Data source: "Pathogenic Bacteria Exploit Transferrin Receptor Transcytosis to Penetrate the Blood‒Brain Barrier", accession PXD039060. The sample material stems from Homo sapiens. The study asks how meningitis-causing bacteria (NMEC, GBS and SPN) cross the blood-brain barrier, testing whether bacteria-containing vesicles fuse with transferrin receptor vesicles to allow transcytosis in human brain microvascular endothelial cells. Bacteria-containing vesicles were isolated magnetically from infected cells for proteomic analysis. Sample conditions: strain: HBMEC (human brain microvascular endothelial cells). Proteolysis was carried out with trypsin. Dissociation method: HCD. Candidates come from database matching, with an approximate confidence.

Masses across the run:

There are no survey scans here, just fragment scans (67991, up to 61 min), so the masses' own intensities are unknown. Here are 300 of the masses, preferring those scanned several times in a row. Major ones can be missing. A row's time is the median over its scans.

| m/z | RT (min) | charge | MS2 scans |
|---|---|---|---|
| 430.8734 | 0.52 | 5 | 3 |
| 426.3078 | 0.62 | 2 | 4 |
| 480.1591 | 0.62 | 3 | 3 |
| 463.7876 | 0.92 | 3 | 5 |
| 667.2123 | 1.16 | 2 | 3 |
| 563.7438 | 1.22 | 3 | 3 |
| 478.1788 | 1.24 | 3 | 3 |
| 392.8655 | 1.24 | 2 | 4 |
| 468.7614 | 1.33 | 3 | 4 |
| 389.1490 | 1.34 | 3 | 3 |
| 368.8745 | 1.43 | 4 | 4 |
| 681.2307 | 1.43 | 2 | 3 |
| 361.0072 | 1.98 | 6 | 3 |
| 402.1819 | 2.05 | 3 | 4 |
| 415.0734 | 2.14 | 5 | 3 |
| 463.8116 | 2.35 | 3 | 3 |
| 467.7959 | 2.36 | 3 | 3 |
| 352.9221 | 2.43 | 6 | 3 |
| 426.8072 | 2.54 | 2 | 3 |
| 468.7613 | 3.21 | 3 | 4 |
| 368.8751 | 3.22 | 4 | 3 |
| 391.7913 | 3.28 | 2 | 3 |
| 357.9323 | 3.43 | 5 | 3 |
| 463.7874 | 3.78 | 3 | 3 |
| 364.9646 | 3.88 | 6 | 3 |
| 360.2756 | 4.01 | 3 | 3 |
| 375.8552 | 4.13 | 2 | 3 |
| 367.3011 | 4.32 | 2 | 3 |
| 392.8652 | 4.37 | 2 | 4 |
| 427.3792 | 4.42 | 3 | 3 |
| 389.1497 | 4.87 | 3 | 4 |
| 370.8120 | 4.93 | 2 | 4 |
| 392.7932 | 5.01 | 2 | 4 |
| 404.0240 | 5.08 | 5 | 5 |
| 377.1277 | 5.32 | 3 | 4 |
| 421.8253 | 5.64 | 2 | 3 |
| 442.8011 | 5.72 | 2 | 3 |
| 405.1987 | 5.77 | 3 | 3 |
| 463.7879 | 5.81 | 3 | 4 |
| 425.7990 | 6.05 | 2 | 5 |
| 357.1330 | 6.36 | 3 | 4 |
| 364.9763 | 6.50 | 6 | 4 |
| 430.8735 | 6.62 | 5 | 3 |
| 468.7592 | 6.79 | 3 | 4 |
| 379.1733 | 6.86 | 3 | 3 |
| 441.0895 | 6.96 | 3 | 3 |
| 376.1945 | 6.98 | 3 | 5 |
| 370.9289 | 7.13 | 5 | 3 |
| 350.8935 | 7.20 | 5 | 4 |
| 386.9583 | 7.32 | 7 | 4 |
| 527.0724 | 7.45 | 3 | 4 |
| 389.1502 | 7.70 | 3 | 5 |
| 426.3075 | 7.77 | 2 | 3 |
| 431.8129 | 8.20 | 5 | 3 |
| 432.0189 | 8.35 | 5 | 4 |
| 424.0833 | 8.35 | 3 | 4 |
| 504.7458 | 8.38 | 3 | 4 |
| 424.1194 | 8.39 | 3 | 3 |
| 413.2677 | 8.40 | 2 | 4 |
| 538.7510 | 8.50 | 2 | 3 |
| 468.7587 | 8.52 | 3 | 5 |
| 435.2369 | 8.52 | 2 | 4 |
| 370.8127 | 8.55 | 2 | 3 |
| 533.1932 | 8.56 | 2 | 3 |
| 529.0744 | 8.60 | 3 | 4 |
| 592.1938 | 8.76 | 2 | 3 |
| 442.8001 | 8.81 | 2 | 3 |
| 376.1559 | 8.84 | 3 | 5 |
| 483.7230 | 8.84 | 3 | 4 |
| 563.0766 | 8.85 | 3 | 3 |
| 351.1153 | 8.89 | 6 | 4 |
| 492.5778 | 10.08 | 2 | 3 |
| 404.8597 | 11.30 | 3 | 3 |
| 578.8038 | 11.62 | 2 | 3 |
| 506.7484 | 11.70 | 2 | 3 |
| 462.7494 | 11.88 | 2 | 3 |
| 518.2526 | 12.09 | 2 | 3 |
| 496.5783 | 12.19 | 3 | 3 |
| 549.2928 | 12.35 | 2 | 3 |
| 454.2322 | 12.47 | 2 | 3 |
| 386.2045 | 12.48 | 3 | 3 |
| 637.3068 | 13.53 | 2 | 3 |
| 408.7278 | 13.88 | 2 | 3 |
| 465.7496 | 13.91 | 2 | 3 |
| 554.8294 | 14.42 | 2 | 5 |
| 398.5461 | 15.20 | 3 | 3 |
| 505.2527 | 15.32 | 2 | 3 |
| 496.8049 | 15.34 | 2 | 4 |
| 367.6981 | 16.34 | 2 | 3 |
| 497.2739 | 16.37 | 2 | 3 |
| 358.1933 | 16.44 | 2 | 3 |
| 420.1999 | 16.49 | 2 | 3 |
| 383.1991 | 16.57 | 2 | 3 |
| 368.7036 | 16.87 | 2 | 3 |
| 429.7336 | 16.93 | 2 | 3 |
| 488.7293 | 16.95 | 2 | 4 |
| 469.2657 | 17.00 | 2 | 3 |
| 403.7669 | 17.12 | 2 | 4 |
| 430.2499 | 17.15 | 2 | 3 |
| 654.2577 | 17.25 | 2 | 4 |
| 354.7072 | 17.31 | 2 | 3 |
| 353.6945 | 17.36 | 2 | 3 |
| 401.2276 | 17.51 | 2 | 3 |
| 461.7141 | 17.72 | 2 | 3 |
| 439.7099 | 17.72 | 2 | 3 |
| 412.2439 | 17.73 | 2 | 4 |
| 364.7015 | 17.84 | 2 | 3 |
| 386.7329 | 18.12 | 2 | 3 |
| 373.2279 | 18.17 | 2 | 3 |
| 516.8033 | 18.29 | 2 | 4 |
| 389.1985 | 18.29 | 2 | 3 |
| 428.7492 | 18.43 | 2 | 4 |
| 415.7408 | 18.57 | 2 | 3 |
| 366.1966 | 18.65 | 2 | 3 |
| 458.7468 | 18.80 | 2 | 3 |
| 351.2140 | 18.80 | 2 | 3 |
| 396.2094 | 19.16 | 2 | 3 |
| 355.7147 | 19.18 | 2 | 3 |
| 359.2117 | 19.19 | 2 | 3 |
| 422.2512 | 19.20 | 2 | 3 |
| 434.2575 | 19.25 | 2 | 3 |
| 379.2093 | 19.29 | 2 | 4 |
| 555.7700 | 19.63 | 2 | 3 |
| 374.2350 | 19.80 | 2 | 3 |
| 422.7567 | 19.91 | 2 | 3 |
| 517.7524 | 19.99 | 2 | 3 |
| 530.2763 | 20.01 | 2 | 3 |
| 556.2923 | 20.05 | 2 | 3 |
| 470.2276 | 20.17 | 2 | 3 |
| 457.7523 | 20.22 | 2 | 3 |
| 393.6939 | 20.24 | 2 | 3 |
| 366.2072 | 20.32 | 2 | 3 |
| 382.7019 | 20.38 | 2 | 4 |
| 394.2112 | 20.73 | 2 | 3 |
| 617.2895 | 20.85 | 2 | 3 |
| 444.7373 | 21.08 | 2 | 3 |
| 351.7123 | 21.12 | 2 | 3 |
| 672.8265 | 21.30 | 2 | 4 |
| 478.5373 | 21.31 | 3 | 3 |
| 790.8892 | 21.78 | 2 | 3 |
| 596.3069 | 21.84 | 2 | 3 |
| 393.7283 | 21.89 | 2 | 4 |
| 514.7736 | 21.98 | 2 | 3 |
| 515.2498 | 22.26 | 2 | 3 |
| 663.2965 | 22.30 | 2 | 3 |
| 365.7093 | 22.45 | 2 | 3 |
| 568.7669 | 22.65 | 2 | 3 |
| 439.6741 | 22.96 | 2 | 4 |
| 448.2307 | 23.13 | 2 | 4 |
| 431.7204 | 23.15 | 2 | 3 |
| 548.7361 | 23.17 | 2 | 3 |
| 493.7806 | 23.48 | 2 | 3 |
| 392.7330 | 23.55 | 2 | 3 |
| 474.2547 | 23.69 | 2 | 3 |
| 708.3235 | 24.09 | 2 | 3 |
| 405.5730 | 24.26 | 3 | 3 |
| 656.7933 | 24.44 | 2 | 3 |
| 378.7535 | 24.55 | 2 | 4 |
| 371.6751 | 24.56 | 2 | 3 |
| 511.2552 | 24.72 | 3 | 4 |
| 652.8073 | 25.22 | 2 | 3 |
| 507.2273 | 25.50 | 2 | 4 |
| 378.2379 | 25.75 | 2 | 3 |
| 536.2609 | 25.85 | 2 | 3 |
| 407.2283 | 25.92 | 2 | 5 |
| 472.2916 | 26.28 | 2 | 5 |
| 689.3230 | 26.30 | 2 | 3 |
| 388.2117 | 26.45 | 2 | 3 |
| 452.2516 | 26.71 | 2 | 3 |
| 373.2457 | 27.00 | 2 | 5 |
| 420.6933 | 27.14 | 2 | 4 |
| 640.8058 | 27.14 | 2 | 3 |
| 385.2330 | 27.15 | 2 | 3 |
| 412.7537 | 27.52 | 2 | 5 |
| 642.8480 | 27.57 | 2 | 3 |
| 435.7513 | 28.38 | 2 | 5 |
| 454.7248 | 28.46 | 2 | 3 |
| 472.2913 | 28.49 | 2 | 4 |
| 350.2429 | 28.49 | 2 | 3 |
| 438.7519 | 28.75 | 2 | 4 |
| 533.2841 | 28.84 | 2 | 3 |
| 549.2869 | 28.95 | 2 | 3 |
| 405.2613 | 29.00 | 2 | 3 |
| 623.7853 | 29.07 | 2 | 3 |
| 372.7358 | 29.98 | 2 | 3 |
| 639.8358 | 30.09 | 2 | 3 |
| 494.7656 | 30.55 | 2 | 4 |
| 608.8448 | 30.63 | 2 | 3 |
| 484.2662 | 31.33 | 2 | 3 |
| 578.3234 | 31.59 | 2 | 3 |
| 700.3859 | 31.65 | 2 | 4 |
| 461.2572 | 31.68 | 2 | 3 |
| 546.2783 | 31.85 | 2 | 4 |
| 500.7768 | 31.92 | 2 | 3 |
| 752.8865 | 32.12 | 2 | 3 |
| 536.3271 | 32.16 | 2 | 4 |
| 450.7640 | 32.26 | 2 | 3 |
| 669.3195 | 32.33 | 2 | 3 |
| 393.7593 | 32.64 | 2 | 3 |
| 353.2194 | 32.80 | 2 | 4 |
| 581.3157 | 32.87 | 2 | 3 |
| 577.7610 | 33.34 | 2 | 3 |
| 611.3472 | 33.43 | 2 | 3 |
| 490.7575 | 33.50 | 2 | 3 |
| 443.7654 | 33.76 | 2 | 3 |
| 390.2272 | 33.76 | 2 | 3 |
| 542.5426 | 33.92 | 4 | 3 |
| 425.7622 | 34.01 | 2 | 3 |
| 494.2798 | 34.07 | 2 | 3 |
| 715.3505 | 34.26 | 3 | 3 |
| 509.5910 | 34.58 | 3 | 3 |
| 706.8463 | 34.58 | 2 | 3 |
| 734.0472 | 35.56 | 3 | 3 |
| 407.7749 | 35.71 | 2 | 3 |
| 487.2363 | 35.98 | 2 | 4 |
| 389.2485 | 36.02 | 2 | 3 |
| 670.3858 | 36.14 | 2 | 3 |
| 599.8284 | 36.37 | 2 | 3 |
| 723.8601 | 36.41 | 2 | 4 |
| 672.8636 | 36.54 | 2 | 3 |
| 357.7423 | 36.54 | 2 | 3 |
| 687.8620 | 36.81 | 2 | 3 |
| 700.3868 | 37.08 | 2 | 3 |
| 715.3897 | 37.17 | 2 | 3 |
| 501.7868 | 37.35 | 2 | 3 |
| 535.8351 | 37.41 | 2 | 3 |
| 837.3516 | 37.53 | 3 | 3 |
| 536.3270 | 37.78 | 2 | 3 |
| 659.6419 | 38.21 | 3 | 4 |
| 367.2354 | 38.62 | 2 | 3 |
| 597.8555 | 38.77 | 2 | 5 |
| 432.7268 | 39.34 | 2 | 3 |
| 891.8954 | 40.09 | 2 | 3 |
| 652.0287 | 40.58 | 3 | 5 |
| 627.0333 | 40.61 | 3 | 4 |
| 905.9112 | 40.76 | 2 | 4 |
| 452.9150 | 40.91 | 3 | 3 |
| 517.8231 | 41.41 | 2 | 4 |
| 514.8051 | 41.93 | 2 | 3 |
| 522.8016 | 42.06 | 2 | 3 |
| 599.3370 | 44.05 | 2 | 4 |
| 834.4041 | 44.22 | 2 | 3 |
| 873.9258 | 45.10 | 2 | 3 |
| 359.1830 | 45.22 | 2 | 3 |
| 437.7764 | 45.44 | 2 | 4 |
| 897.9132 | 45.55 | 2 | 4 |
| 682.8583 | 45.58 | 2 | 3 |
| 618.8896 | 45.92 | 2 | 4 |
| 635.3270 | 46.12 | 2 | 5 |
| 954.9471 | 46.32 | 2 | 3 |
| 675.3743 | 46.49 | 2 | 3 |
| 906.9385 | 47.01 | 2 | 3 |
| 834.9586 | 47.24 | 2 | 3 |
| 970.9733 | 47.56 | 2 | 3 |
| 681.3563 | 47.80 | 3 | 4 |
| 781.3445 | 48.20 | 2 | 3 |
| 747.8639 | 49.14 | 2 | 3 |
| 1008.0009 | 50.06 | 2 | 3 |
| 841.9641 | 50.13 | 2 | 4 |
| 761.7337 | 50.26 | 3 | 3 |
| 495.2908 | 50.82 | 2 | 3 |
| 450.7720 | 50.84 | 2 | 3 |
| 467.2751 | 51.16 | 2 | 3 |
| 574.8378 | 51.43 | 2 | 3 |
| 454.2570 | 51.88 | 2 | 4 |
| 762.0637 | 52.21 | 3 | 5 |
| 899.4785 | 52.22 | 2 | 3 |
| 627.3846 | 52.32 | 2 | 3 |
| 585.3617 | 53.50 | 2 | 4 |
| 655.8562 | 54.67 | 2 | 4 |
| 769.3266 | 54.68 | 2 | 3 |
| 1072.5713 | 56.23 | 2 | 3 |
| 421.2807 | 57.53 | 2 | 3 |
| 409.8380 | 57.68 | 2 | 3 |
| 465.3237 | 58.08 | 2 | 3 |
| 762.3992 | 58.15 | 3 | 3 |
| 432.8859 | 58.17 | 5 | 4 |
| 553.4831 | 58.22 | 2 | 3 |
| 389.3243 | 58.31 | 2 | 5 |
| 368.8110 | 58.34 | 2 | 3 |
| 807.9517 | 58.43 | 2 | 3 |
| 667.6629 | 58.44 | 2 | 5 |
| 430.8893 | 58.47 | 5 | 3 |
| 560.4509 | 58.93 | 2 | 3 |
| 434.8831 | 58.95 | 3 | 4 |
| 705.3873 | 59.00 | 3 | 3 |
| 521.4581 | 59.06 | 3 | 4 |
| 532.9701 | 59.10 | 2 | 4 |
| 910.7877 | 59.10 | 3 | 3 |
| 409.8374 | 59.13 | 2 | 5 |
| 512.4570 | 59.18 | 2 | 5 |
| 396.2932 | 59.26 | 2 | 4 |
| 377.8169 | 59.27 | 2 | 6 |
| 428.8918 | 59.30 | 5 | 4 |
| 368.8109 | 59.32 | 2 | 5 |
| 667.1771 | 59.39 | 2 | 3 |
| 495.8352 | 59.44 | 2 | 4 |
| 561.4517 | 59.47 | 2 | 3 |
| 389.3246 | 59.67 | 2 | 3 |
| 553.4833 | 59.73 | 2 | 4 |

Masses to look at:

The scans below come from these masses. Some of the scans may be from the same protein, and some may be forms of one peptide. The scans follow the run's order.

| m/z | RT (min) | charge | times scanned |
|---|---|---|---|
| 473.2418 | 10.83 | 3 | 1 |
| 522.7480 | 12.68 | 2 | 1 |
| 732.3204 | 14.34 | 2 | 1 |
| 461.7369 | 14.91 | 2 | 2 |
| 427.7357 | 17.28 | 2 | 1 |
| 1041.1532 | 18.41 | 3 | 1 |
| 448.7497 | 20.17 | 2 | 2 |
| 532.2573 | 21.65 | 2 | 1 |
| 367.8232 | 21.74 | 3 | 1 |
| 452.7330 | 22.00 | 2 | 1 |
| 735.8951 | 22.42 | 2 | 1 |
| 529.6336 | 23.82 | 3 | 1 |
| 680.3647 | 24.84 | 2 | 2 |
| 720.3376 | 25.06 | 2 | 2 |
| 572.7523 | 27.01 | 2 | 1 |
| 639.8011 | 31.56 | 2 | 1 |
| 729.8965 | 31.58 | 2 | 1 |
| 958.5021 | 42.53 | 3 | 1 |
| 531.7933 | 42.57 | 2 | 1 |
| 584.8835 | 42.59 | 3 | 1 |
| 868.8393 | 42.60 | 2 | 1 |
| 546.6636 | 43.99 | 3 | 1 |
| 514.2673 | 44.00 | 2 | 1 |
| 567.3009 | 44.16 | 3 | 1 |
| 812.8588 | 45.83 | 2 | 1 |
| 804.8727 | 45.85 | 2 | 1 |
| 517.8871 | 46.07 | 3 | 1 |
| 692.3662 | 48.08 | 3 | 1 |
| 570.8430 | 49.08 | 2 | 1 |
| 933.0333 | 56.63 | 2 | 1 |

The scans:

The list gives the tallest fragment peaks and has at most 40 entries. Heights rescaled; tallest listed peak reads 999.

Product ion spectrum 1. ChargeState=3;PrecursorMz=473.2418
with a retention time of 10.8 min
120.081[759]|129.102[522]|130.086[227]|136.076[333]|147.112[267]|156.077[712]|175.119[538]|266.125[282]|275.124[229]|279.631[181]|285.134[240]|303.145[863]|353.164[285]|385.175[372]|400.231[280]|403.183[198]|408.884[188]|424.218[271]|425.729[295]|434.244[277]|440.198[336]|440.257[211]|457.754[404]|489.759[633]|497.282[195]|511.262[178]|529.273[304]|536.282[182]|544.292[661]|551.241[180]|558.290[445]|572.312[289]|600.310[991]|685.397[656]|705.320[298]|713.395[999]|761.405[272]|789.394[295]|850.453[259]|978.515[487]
Suggested sequence: RPSSTALHQHHF
Certainty: confident
Protein: LIM domain-containing protein 1 (LIMD1, Q9UGP4)
Fragment matches: Imm-F = 120.08; internal HQ = 266.13; internal HH = 275.12; y2-H2O = 285.13; y2 = 303.15; y5^2 = 353.16; internal HQH = 403.18; b8^2 = 425.73; y3 = 440.20; b9^2 = 489.76; b5-H2O = 511.26; b5 = 529.27; y4-NH3 = 551.24; b10^2 = 558.29; a6 = 572.31; b6 = 600.31; a7 = 685.40; y5 = 705.32; b7 = 713.40; b8 = 850.45; b9 = 978.52

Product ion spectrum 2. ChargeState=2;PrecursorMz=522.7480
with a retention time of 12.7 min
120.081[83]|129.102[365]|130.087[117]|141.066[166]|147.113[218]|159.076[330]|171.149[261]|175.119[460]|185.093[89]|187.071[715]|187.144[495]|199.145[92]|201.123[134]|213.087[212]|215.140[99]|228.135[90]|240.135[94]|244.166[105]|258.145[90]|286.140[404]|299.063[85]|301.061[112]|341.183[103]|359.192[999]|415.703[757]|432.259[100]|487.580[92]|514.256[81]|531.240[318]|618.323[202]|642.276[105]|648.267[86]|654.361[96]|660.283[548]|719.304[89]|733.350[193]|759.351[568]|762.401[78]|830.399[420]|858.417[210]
Suggested sequence: GEVVEGDPDK
Certainty: confident
Protein: Mitochondrial import inner membrane translocase subunit TIM44 (TIMM44, O43615)
Fragment matches: y1-H2O = 129.10; y1-NH3 = 130.09; y1 = 147.11; a2 = 159.08; internal VV-CO = 171.15; internal DP-CO = 185.09; b2 = 187.07; internal VV = 199.15; internal DP = 213.09; a3 = 258.15; b3 = 286.14; y3-H2O = 341.18; y3 = 359.19; y5 = 531.24; y6-H2O = 642.28; y6 = 660.28; y7 = 759.35; y8 = 858.42

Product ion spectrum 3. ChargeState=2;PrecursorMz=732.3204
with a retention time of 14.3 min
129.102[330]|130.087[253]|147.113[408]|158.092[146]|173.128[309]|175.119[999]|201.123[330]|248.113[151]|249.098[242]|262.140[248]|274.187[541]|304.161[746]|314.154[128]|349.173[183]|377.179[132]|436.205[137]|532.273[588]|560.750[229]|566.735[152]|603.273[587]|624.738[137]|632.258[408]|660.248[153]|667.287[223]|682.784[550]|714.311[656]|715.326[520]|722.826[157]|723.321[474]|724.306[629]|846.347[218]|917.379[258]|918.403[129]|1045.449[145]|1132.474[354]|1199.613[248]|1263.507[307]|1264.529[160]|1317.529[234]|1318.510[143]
Suggested sequence: VTMSQASTEASSDK with a sodium ion in place of a proton (+21.982 Da); the site is not settled
Certainty: probable
Protein: Protein-arginine deiminase type-2 (PADI2, Q9Y2J8)
Fragment matches: y1-H2O = 129.10; y1-NH3 = 130.09; y1 = 147.11; a2 = 173.13; b2 = 201.12; y2 = 262.14; b3-H2O = 314.15; y3 = 349.17; y4 = 436.21; y11^2 = 566.74; y12^2 = 632.26; y13^2 = 682.78; prec-H2O^2 = 723.32; y8 = 846.35; y9 = 917.38; y10 = 1045.45; y11 = 1132.47; y12 = 1263.51; b13 = 1317.53

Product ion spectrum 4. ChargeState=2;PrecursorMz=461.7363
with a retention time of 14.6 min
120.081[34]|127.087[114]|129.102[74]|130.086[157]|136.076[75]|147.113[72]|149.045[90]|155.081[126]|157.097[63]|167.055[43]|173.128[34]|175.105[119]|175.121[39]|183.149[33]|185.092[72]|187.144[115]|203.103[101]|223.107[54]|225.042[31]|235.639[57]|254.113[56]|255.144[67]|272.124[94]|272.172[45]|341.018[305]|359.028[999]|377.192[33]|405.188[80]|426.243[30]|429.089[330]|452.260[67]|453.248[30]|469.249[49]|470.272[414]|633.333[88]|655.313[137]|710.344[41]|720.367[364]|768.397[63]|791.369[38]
Suggested sequence: TTSYPTPR
Certainty: confident
Protein: Claudin-1 (CLDN1, O95832)
Fragment matches: Imm-Y = 136.08; a2 = 175.11; y1 = 175.12; b2-H2O = 185.09; b2 = 203.10; y4^2 = 235.64; y2-NH3 = 255.14; b3-H2O = 272.12; y2 = 272.17; y4-H2O = 452.26; y4-NH3 = 453.25; y4 = 470.27; y5 = 633.33; y6 = 720.37

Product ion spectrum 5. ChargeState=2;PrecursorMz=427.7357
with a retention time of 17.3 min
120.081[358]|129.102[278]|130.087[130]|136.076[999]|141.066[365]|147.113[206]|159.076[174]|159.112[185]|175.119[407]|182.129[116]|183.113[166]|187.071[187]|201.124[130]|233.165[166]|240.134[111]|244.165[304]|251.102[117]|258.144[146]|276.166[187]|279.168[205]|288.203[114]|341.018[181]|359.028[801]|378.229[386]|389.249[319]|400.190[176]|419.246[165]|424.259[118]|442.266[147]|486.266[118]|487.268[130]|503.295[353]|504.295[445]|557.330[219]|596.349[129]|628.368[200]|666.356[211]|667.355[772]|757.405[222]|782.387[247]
Suggested sequence: PSEVPTPK
Certainty: likely
Protein: High mobility group protein HMG-I/HMG-Y (HMGA1, P17096), if the peptide is right
Fragment matches: y1-H2O = 129.10; y1-NH3 = 130.09; y1 = 147.11; y2 = 244.17; y4-H2O = 424.26; y4 = 442.27; y7 = 757.41

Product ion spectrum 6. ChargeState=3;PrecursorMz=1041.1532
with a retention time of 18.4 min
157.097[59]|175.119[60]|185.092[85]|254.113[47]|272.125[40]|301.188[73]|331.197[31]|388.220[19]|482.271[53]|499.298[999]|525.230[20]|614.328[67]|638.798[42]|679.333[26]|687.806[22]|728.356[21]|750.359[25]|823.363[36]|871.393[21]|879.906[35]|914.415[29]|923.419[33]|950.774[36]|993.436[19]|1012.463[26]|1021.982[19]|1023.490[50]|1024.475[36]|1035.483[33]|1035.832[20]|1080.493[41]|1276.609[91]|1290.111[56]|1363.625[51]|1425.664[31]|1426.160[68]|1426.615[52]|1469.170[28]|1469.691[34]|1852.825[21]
Suggested sequence: SPSPSSPAAVNHHSSSDISPVSNESTSSSPGK
Certainty: probable
Protein: Peroxisomal membrane protein PEX14 (PEX14, O75381)
Fragment matches: a2 = 157.10; b2 = 185.09; b3-H2O = 254.11; b3 = 272.13; y3 = 301.19; y4 = 388.22; b6-H2O = 525.23; y13^2 = 638.80; y8 = 750.36; b17^2 = 823.36; b18-NH3^2 = 871.39; b18^2 = 879.91; b19-H2O^2 = 914.42; b19^2 = 923.42; y29^3 = 950.77; y10 = 993.44; b21-H2O^2 = 1012.46; prec-NH3^3 = 1035.48; y11 = 1080.49; y13 = 1276.61; y26^2 = 1290.11; y14 = 1363.63; y29^2 = 1425.66; y29^2 isotope = 1426.16; b15-NH3 = 1426.62; y30^2 = 1469.17; y19 = 1852.83

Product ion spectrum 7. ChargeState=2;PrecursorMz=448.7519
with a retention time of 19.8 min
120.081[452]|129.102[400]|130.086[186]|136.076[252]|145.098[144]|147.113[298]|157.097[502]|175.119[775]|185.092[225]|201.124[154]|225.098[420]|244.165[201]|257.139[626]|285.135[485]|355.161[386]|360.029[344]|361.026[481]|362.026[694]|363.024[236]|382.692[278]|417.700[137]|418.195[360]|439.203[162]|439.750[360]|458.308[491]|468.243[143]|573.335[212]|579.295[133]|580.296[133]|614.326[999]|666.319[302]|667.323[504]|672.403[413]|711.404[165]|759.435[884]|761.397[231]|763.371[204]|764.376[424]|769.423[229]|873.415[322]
Suggested sequence: HSVDLIGR
Certainty: confident
Protein: tRNA (adenine(58)-N(1))-methyltransferase catalytic subunit TRMT61A (TRMT61A, Q96FX7)
Fragment matches: y1 = 175.12; b2 = 225.10; prec-H2O^2 = 439.75; y4 = 458.31; y5 = 573.34; y6 = 672.40; y7 = 759.44

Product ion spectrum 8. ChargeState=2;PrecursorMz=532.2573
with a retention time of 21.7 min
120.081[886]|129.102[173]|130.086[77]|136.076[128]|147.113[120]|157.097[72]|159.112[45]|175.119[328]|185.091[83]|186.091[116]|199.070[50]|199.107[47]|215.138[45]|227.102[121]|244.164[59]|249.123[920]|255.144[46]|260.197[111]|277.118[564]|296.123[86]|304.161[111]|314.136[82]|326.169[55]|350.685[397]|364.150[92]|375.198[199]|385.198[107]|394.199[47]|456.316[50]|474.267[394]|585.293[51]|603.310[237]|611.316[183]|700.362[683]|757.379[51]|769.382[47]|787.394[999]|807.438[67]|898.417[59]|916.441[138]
Suggested sequence: FESPEVAER
Certainty: confident
Protein: Heterogeneous nuclear ribonucleoprotein M (HNRNPM, P52272)
Fragment matches: Imm-F = 120.08; internal SP-CO = 157.10; y1 = 175.12; internal SP = 185.09; internal PE-CO = 199.11; internal PE = 227.10; a2 = 249.12; b2 = 277.12; internal ESP-H2O = 296.12; y2 = 304.16; internal ESP = 314.14; internal PEV = 326.17; y6^2 = 350.69; b3 = 364.15; y3 = 375.20; y7-H2O^2 = 385.20; y7^2 = 394.20; y4 = 474.27; y5-H2O = 585.29; y5 = 603.31; y6 = 700.36; y7-H2O = 769.38; y7 = 787.39; y8 = 916.44

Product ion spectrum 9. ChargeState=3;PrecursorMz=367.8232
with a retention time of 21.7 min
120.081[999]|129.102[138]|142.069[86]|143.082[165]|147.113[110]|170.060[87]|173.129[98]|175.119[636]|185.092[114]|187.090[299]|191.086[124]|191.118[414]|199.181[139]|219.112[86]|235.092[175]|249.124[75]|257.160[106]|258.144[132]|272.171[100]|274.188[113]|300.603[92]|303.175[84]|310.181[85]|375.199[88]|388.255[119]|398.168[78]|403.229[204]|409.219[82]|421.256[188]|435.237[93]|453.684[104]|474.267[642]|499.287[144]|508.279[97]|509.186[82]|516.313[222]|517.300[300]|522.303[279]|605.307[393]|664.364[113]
Suggested sequence: FESPEVAER with a calcium ion in place of two protons (+37.947 Da) (unlocalised)
Certainty: unlikely
Protein: Heterogeneous nuclear ribonucleoprotein M (HNRNPM, P52272), if the peptide is right
Fragment matches: Imm-F = 120.08; y1 = 175.12; a2 = 249.12; y3 = 375.20; y4 = 474.27

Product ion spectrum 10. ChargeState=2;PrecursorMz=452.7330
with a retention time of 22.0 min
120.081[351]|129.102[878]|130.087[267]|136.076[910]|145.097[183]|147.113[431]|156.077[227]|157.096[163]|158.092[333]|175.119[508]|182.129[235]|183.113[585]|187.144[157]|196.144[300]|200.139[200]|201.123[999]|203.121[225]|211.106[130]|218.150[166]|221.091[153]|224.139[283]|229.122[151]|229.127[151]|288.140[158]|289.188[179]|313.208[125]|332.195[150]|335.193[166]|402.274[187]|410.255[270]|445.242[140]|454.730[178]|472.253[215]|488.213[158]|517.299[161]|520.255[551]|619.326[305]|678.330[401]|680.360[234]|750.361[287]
Suggested sequence: QVEMLER
Certainty: probable
Protein: IQ motif and SEC7 domain-containing protein 1 (IQSEC1, Q6DN90)
Fragment matches: y1-NH3 = 158.09; y1 = 175.12; a2 = 200.14; b2-NH3 = 211.11; b4 = 488.21

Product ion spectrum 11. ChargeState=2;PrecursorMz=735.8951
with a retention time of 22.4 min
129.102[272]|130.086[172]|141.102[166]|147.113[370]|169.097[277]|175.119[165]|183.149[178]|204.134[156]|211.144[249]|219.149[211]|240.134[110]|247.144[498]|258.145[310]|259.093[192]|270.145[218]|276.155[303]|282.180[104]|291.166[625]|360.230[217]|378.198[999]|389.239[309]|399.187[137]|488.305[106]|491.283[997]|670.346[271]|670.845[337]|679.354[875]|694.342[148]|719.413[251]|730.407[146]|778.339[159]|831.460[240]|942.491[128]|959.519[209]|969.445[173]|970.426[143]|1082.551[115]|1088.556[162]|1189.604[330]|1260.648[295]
Suggested sequence: IPATEQTNQVIEK
Certainty: confident
Protein: Endoplasmic reticulum junction formation protein lunapark (LNPK, Q9C0E8)
Fragment matches: y1-H2O = 129.10; y1-NH3 = 130.09; internal PA-CO = 141.10; y1 = 147.11; internal PA = 169.10; a2 = 183.15; b2 = 211.14; y2-H2O = 258.15; internal PAT = 270.15; y2 = 276.16; b3 = 282.18; y3 = 389.24; internal PATE = 399.19; y4 = 488.31; y12-H2O^2 = 670.35; y12-NH3^2 = 670.85; y12^2 = 679.35; y6 = 730.41; y7 = 831.46; y8-NH3 = 942.49; y8 = 959.52; b10 = 1082.55; y9 = 1088.56; y10 = 1189.60; y11 = 1260.65

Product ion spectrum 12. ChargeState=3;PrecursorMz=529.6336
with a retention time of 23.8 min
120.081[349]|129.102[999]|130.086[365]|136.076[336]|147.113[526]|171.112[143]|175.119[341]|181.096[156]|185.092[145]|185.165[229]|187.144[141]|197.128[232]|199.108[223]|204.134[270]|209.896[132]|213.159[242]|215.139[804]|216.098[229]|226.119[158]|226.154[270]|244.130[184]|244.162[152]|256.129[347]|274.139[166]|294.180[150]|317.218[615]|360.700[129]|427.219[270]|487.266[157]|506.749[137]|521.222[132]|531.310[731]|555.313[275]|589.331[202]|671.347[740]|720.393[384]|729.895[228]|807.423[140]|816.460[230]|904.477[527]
Suggested sequence: KPTLDKPSPETFVK
Certainty: confident
Protein: Very-long-chain 3-oxoacyl-CoA reductase (HSD17B12, Q53GQ0)
Fragment matches: Imm-F = 120.08; y1-H2O = 129.10; y1-NH3 = 130.09; y1 = 147.11; y3^2 = 197.13; b2 = 226.15; y6^2 = 360.70; internal PTLD = 427.22; b5 = 555.31; y6 = 720.39; y13^2 = 729.90; y7 = 807.42; y8 = 904.48

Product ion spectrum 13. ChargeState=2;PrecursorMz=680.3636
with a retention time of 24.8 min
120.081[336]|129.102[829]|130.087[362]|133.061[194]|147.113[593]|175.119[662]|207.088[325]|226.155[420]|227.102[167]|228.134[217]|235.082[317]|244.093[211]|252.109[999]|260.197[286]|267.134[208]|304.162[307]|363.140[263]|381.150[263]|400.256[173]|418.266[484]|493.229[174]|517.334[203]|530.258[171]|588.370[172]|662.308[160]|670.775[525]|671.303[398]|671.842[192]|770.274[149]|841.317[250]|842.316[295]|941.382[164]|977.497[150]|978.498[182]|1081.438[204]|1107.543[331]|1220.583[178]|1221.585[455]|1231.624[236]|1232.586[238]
Suggested sequence: KPTLDKPSPETF
Certainty: likely
Protein: Very-long-chain 3-oxoacyl-CoA reductase (HSD17B12, Q53GQ0), if the peptide is right
Fragment matches: Imm-F = 120.08; b2 = 226.16; y2 = 267.13; y4 = 493.23; prec-NH3^2 = 671.84; y11 = 1231.62

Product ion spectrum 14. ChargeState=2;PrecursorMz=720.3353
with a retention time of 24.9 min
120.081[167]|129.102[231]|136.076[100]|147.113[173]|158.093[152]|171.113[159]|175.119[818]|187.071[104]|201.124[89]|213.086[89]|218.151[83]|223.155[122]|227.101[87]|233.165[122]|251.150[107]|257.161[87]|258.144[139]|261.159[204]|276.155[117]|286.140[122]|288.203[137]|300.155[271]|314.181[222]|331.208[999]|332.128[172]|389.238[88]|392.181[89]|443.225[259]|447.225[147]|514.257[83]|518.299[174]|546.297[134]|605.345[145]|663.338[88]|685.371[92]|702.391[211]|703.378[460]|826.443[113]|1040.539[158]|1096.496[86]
Suggested sequence: ETLSFNEQETNK
Certainty: probable
Protein: Intraflagellar transport protein 140 homolog (IFT140, Q96RY7)
Fragment matches: Imm-F = 120.08; y1-H2O = 129.10; y1 = 147.11; b2-H2O = 213.09; y2 = 261.16; y9 = 1096.50

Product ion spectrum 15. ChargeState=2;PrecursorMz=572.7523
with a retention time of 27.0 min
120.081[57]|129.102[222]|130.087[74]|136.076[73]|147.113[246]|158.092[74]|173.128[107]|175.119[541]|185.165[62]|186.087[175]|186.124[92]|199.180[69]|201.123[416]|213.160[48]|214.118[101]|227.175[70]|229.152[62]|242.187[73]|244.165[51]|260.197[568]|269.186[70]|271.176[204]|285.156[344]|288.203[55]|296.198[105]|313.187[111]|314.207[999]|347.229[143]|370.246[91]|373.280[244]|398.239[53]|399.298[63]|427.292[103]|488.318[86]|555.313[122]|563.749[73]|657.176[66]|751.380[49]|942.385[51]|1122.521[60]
Suggested sequence: MGESDDSILR with a sodium ion in place of a proton (+21.982 Da); the site is not settled
Certainty: possible
Protein: Small ribosomal subunit protein eS21 (RPS21, P63220), if the peptide is right
Fragment matches: y1-NH3 = 158.09; y1 = 175.12; y2-NH3 = 271.18; y2 = 288.20; y4 = 488.32; prec-H2O^2 = 563.75; b6 = 657.18

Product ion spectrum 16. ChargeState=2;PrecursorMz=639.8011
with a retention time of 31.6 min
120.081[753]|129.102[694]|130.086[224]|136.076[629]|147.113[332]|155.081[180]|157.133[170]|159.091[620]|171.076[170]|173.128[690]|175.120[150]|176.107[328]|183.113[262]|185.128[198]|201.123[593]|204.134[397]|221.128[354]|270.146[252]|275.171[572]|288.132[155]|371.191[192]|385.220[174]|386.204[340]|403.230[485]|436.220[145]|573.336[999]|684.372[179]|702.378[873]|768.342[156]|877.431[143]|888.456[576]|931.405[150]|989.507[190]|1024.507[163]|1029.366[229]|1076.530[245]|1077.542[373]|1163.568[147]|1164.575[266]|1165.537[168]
Suggested sequence: unassigned

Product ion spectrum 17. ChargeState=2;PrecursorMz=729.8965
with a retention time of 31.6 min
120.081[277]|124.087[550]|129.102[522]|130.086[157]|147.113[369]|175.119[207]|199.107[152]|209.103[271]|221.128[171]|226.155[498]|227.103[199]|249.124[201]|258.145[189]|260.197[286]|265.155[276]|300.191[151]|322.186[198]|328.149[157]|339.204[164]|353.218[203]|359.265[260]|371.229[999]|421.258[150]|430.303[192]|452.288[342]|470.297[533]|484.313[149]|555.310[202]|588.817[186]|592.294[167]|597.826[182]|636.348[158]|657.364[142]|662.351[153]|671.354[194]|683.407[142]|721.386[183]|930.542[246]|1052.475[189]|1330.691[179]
Compared with scan 12, this peptide measures about 128.10 Da lighter. Recurring here: that scan's b2 and b5. Moved by the same mass: that scan's y6 to 592.29 (y5 here).
Suggested sequence: KPTLDKPSPETFV
Certainty: confident
Protein: Very-long-chain 3-oxoacyl-CoA reductase (HSD17B12, Q53GQ0)
Fragment matches: Imm-F = 120.08; b2 = 226.16; y2 = 265.16; internal PET = 328.15; b5 = 555.31; b11-H2O^2 = 588.82; y5 = 592.29; b11^2 = 597.83; b12-H2O^2 = 662.35; b12^2 = 671.35; b6 = 683.41; prec-NH3^2 = 721.39; y12 = 1330.69

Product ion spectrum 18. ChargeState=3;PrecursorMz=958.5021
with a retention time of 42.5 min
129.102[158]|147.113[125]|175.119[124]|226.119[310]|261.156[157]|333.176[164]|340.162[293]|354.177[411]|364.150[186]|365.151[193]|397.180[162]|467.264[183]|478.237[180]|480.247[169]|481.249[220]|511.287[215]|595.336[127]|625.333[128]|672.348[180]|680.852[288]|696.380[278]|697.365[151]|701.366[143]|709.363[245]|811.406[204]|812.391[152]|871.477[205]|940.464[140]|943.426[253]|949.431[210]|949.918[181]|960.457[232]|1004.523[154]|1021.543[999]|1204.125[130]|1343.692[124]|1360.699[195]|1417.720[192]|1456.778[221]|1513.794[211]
Suggested sequence: PQQLPHGLGGIGMGLGPGGQPIDANHLNK
Certainty: confident
Protein: Heterogeneous nuclear ribonucleoprotein M (HNRNPM, P52272)
Fragment matches: y1-H2O = 129.10; y1 = 147.11; b2 = 226.12; y2 = 261.16; internal PGGQ = 340.16; b3 = 354.18; b4 = 467.26; b14^2 = 672.35; y13^2 = 680.85; y6 = 696.38; b6 = 701.37; y14^2 = 709.36; y7 = 811.41; b8 = 871.48; y9-NH3 = 1004.52; y9 = 1021.54; y25^2 = 1204.13; b14 = 1343.69; y13 = 1360.70; y14 = 1417.72; b15 = 1456.78; b16 = 1513.79

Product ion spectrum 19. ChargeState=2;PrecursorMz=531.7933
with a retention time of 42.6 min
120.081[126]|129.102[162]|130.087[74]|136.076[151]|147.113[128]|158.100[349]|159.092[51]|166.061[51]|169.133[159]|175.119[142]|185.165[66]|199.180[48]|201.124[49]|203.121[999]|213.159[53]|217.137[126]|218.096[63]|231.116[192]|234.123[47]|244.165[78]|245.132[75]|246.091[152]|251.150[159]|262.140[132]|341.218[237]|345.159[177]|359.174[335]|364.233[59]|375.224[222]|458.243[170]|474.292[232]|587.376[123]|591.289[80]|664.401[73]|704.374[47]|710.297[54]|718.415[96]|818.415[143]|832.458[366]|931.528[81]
Suggested sequence: MVNMIVLDK
Certainty: probable
Protein: Protein-arginine deiminase type-2 (PADI2, Q9Y2J8)
Fragment matches: y1-H2O = 129.10; y1-NH3 = 130.09; y1 = 147.11; internal IV-CO = 185.17; a2 = 203.12; internal IV = 213.16; internal MI-CO = 217.14; internal NM-CO = 218.10; b2 = 231.12; internal MI = 245.13; internal NM = 246.09; y2 = 262.14; b3 = 345.16; internal NMI = 359.17; y3 = 375.22; internal VNMI = 458.24; y4 = 474.29; y5 = 587.38; y6 = 718.42; y7 = 832.46; y8 = 931.53

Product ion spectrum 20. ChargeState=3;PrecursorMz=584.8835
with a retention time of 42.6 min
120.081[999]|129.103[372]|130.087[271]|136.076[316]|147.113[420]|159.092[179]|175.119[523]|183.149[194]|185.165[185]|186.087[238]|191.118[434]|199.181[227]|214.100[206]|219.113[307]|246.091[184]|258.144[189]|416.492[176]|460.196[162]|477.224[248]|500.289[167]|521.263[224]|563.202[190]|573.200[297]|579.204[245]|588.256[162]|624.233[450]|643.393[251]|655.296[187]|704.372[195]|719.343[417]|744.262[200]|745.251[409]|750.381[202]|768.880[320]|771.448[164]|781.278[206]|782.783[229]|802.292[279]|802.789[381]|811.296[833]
Suggested sequence: MGGMEGPFGGGMENMGR + a calcium ion in place of two protons (+37.947 Da) (site open)
Certainty: possible
Protein: Heterogeneous nuclear ribonucleoprotein M (HNRNPM, P52272), if the peptide is right
Fragment matches: Imm-F = 120.08; y1 = 175.12; b3 = 246.09; y4-NH3 = 460.20; y4 = 477.22; prec-NH3^3 = 579.20; y12^2 = 624.23; y15^2 = 782.78; y16-H2O^2 = 802.29; y16-NH3^2 = 802.79; y16^2 = 811.30

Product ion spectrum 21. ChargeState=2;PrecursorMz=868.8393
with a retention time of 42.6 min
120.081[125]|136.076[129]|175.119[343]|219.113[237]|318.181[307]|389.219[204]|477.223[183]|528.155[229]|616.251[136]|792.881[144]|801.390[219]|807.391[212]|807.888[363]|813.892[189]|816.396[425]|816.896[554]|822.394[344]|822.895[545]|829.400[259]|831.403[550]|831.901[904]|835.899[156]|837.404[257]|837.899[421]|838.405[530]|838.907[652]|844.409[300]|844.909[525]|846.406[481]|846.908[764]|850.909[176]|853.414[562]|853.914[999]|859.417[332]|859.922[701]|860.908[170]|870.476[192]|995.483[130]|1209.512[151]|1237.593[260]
Suggested sequence: MGGMEGPFGGGMENMGR with a sodium ion in place of a proton (+21.982 Da); the site is not settled
Certainty: possible
Protein: Heterogeneous nuclear ribonucleoprotein M (HNRNPM, P52272), if the peptide is right
Fragment matches: Imm-F = 120.08; y1 = 175.12; y4 = 477.22; b5 = 528.16; y12 = 1209.51

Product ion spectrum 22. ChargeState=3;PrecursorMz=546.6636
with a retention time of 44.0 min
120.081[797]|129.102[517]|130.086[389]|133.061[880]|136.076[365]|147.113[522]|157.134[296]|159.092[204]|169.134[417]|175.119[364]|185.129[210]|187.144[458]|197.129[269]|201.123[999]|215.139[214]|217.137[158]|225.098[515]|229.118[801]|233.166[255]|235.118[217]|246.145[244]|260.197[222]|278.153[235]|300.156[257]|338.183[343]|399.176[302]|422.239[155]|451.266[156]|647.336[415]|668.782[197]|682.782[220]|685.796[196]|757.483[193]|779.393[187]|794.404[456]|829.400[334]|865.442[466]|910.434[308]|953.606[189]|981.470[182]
Suggested sequence: SHILPHPVVVADLLK
Certainty: confident
Protein: Nucleolar pre-ribosomal-associated protein 1 (URB1, O60287)
Fragment matches: y1-H2O = 129.10; y1-NH3 = 130.09; y1 = 147.11; y3^2 = 187.14; b2 = 225.10; y2 = 260.20; internal ADL = 300.16; b3 = 338.18; b4 = 451.27; y7 = 757.48; y9 = 953.61

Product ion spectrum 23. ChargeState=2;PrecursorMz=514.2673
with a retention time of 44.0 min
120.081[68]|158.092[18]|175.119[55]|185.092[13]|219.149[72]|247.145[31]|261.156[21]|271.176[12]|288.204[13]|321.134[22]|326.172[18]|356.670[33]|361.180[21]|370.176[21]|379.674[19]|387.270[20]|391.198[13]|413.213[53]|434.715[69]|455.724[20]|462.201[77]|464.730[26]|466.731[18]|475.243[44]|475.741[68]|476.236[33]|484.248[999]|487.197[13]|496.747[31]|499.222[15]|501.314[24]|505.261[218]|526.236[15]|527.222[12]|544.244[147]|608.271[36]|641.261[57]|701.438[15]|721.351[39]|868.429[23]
Suggested sequence: VFLENVIR + a calcium ion in place of two protons (+37.947 Da) (site open)
Certainty: likely
Protein: Histone H4 (H4C1, P62805), if the peptide is right
Fragment matches: Imm-F = 120.08; y1-NH3 = 158.09; y1 = 175.12; a2 = 219.15; b2 = 247.15; y2-NH3 = 271.18; y2 = 288.20; y3 = 387.27; y6^2 = 391.20; y7-H2O^2 = 455.72; y7^2 = 464.73; a4 = 499.22; y4 = 501.31; prec-H2O^2 = 505.26; b4 = 527.22; b5 = 641.26

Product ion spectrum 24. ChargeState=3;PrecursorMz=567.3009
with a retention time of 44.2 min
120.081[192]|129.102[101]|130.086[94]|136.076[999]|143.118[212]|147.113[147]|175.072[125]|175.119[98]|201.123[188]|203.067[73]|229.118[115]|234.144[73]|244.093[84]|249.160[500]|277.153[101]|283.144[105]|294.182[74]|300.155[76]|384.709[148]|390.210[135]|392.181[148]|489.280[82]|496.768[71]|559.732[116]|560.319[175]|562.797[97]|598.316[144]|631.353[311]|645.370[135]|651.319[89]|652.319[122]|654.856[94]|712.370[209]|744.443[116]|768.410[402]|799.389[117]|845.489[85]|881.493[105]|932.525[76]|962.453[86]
Suggested sequence: LYDLADQLHAAVGASR
Certainty: confident
Protein: Electron transfer flavoprotein subunit alpha, mitochondrial (ETFA, P13804)
Fragment matches: Imm-Y = 136.08; y1 = 175.12; internal DL-CO = 201.12; internal DL = 229.12; internal DQ = 244.09; a2 = 249.16; b2 = 277.15; internal DLA = 300.16; y8^2 = 384.71; y4 = 390.21; b3 = 392.18; y5 = 489.28; y10-NH3^2 = 496.77; y6 = 560.32; y11^2 = 562.80; y12^2 = 598.32; y7 = 631.35; y13^2 = 654.86; y14^2 = 712.37; y8 = 768.41; y9 = 881.49

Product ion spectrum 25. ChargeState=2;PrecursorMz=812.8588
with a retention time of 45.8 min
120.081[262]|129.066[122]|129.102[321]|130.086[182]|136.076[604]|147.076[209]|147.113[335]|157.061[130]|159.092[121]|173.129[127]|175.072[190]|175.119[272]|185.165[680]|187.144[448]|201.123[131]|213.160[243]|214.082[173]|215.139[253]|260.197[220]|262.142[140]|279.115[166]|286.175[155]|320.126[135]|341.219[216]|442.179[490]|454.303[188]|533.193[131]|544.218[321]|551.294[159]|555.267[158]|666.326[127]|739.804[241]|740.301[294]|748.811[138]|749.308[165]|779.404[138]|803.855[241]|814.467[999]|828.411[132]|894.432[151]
Suggested sequence: not identified

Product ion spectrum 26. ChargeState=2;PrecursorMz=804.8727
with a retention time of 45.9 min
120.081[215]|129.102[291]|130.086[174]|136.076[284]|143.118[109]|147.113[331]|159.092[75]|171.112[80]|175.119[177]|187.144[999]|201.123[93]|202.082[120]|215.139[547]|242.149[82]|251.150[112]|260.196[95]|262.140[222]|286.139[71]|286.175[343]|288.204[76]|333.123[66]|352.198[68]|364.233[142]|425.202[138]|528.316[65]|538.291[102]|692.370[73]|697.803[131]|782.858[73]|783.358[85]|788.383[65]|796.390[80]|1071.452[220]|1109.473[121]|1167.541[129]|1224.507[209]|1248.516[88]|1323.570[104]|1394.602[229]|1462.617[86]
Suggested sequence: TIAVDFASEDIYDK and a sodium ion in place of a proton (+21.982 Da), position not fixed by the fragments
Certainty: probable
Protein: Very-long-chain 3-oxoacyl-CoA reductase (HSD17B12, Q53GQ0)
Fragment matches: Imm-F = 120.08; y1-H2O = 129.10; y1-NH3 = 130.09; Imm-Y = 136.08; internal AV-CO = 143.12; y1 = 147.11; internal AV = 171.11; a2 = 187.14; b2 = 215.14; y2 = 262.14; internal AVD = 286.14; b3 = 286.18; y3 = 425.20; y4 = 538.29; y12^2 = 697.80; b10 = 1071.45; y9 = 1109.47; y10 = 1224.51; y11 = 1323.57; y12 = 1394.60; b13 = 1462.62

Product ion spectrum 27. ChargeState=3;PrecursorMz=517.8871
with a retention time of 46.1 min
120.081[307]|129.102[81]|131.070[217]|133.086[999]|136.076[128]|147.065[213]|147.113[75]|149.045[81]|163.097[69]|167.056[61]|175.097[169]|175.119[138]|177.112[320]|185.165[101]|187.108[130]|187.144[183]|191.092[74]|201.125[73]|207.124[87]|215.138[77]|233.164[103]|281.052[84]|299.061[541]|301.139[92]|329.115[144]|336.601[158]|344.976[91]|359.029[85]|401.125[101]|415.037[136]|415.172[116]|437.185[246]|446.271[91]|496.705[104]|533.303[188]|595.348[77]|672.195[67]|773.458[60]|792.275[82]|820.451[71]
Suggested sequence: SSMNVDEAFSSLAR with a calcium ion in place of two protons (+37.947 Da) (unlocalised)
Certainty: possible
Protein: Ras-related protein Rab-13 (RAB13, P51153), if the peptide is right
Fragment matches: Imm-F = 120.08; y1 = 175.12; y4 = 446.27; y5 = 533.30; b6 = 672.20

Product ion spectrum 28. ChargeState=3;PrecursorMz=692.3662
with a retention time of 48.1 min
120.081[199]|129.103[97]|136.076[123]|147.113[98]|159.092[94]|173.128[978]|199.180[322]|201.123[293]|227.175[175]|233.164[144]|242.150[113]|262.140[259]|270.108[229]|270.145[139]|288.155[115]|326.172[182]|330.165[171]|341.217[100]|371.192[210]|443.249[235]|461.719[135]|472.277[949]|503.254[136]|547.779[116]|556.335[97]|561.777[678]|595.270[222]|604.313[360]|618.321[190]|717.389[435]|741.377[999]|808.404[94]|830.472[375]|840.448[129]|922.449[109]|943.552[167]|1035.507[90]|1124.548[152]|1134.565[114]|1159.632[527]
Suggested sequence: SLSVFHHWQIVPGDPLDK
Certainty: confident
Protein: 116 kDa U5 small nuclear ribonucleoprotein component (EFTUD2, Q15029)
Fragment matches: Imm-F = 120.08; y1-H2O = 129.10; y1 = 147.11; Imm-W = 159.09; a2 = 173.13; b2 = 201.12; internal QI = 242.15; y2 = 262.14; internal PGD = 270.11; b3-H2O = 270.15; b3 = 288.16; internal DPL = 326.17; internal QIV = 341.22; y7^2 = 371.19; y4 = 472.28; b9^2 = 561.78; internal PGDPLD = 595.27; b10^2 = 618.32; y7 = 741.38; b7 = 808.40; y8 = 840.45

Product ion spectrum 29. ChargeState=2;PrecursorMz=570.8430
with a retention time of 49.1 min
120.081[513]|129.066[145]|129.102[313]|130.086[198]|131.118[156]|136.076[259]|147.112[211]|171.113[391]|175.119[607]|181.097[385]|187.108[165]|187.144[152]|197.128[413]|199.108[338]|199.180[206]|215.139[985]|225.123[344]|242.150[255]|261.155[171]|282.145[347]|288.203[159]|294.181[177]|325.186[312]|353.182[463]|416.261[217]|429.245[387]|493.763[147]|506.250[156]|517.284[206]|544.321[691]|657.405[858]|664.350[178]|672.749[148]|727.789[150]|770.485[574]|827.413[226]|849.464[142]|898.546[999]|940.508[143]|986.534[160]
Suggested sequence: EIGALLQQLR
Certainty: confident
Protein: CCA tRNA nucleotidyltransferase 1, mitochondrial (TRNT1, Q96Q11)
Fragment matches: internal GA = 129.07; internal IG = 171.11; y1 = 175.12; a2 = 215.14; b2-H2O = 225.12; internal LQ = 242.15; b3-H2O = 282.15; y2 = 288.20; b4-H2O = 353.18; y3 = 416.26; y4 = 544.32; y5 = 657.41; y6 = 770.49; y8 = 898.55

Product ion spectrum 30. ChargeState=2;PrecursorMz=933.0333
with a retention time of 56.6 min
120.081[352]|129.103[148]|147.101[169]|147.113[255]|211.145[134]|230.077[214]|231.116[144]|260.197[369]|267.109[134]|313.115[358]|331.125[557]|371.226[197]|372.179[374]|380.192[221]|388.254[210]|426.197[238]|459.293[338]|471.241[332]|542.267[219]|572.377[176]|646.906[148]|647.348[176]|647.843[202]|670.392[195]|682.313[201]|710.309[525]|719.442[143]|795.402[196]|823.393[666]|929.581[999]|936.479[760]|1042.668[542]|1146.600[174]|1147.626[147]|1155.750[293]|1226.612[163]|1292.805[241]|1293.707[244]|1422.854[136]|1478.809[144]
Suggested sequence: DNTIEHLLPLFLAQLK
Certainty: confident
Protein: Serine/threonine-protein phosphatase 2A 65 kDa regulatory subunit A alpha isoform (PPP2R1A, P30153)
Fragment matches: Imm-F = 120.08; y1-H2O = 129.10; y1 = 147.11; internal LP = 211.15; b2 = 230.08; y2 = 260.20; internal EH = 267.11; b3-H2O = 313.12; b3 = 331.13; y3-NH3 = 371.23; internal IEH = 380.19; y3 = 388.25; b4-H2O = 426.20; y4 = 459.29; y5 = 572.38; y11^2 = 646.91; b11^2 = 647.35; internal PLFLAQ = 670.39; a6 = 682.31; b6 = 710.31; y6 = 719.44; a7 = 795.40; b7 = 823.39; y8 = 929.58; b8 = 936.48; y9 = 1042.67; b10 = 1146.60; y10 = 1155.75; y11 = 1292.81

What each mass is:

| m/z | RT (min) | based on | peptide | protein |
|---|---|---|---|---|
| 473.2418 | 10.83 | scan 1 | RPSSTALHQHHF | LIMD1 |
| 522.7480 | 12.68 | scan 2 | GEVVEGDPDK | TIMM44 |
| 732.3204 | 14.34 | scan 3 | VTMSQASTEASSDK + a sodium ion in place of a proton (+21.982 Da) (site open) | PADI2 |
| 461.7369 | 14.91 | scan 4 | TTSYPTPR | CLDN1 |
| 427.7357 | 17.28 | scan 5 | PSEVPTPK (uncertain) | HMGA1, if the peptide is right |
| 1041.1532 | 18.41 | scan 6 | SPSPSSPAAVNHHSSSDISPVSNESTSSSPGK | PEX14 |
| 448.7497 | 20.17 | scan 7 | HSVDLIGR | TRMT61A |
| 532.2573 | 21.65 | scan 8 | FESPEVAER | HNRNPM |
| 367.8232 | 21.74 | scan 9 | FESPEVAER plus a calcium ion in place of two protons (+37.947 Da), site not determined (only a guess) | HNRNPM, if the peptide is right |
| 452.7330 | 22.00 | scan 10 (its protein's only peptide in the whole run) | QVEMLER | IQSEC1 (rests on one peptide) |
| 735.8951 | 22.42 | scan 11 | IPATEQTNQVIEK | LNPK |
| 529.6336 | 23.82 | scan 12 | KPTLDKPSPETFVK | HSD17B12 |
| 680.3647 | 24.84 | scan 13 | KPTLDKPSPETF (uncertain) | HSD17B12, if the peptide is right |
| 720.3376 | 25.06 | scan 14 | ETLSFNEQETNK | IFT140 |
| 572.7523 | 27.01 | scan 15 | MGESDDSILR + a sodium ion in place of a proton (+21.982 Da) (site open) (only a guess) | RPS21, if the peptide is right |
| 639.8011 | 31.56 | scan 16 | no label | - |
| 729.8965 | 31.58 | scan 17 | KPTLDKPSPETFV | HSD17B12 |
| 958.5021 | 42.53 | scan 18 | PQQLPHGLGGIGMGLGPGGQPIDANHLNK | HNRNPM |
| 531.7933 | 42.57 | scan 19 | MVNMIVLDK | PADI2 |
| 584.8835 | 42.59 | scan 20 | MGGMEGPFGGGMENMGR with a calcium ion in place of two protons (+37.947 Da) (unlocalised) (only a guess) | HNRNPM, if the peptide is right |
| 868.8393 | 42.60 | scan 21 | MGGMEGPFGGGMENMGR + a sodium ion in place of a proton (+21.982 Da) (site open) (only a guess) | HNRNPM, if the peptide is right |
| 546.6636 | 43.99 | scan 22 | SHILPHPVVVADLLK | URB1 |
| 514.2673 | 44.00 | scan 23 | VFLENVIR, carrying a calcium ion in place of two protons (+37.947 Da) at an undetermined site (uncertain) | H4C1, if the peptide is right |
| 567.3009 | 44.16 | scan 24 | LYDLADQLHAAVGASR | ETFA |
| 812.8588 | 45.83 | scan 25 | no label | - |
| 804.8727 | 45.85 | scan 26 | TIAVDFASEDIYDK with a sodium ion in place of a proton (+21.982 Da); the site is not settled | HSD17B12 |
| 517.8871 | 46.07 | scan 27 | SSMNVDEAFSSLAR + a calcium ion in place of two protons (+37.947 Da) (site open) (only a guess) | RAB13, if the peptide is right |
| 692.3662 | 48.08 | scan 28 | SLSVFHHWQIVPGDPLDK | EFTUD2 |
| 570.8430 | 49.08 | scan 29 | EIGALLQQLR | TRNT1 |
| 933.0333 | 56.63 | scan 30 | DNTIEHLLPLFLAQLK | PPP2R1A |

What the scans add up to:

- Scans 3 and 19: 2 peptides of Protein-arginine deiminase type-2 (PADI2, Q9Y2J8). These scans cover residues 79-92 and 588-596 of its 665 residues.
- Scans 8 and 18: 2 peptides of Heterogeneous nuclear ribonucleoprotein M (HNRNPM, P52272). These scans cover residues 294-322 and 699-707 of its 730 residues. Scans 9, 20 and 21 may belong here too.
- Scans 12, 17 and 26: 3 peptides of Very-long-chain 3-oxoacyl-CoA reductase (HSD17B12, Q53GQ0). These scans cover residues 104-117 and 244-257 of its 312 residues. Scan 13 may belong here too.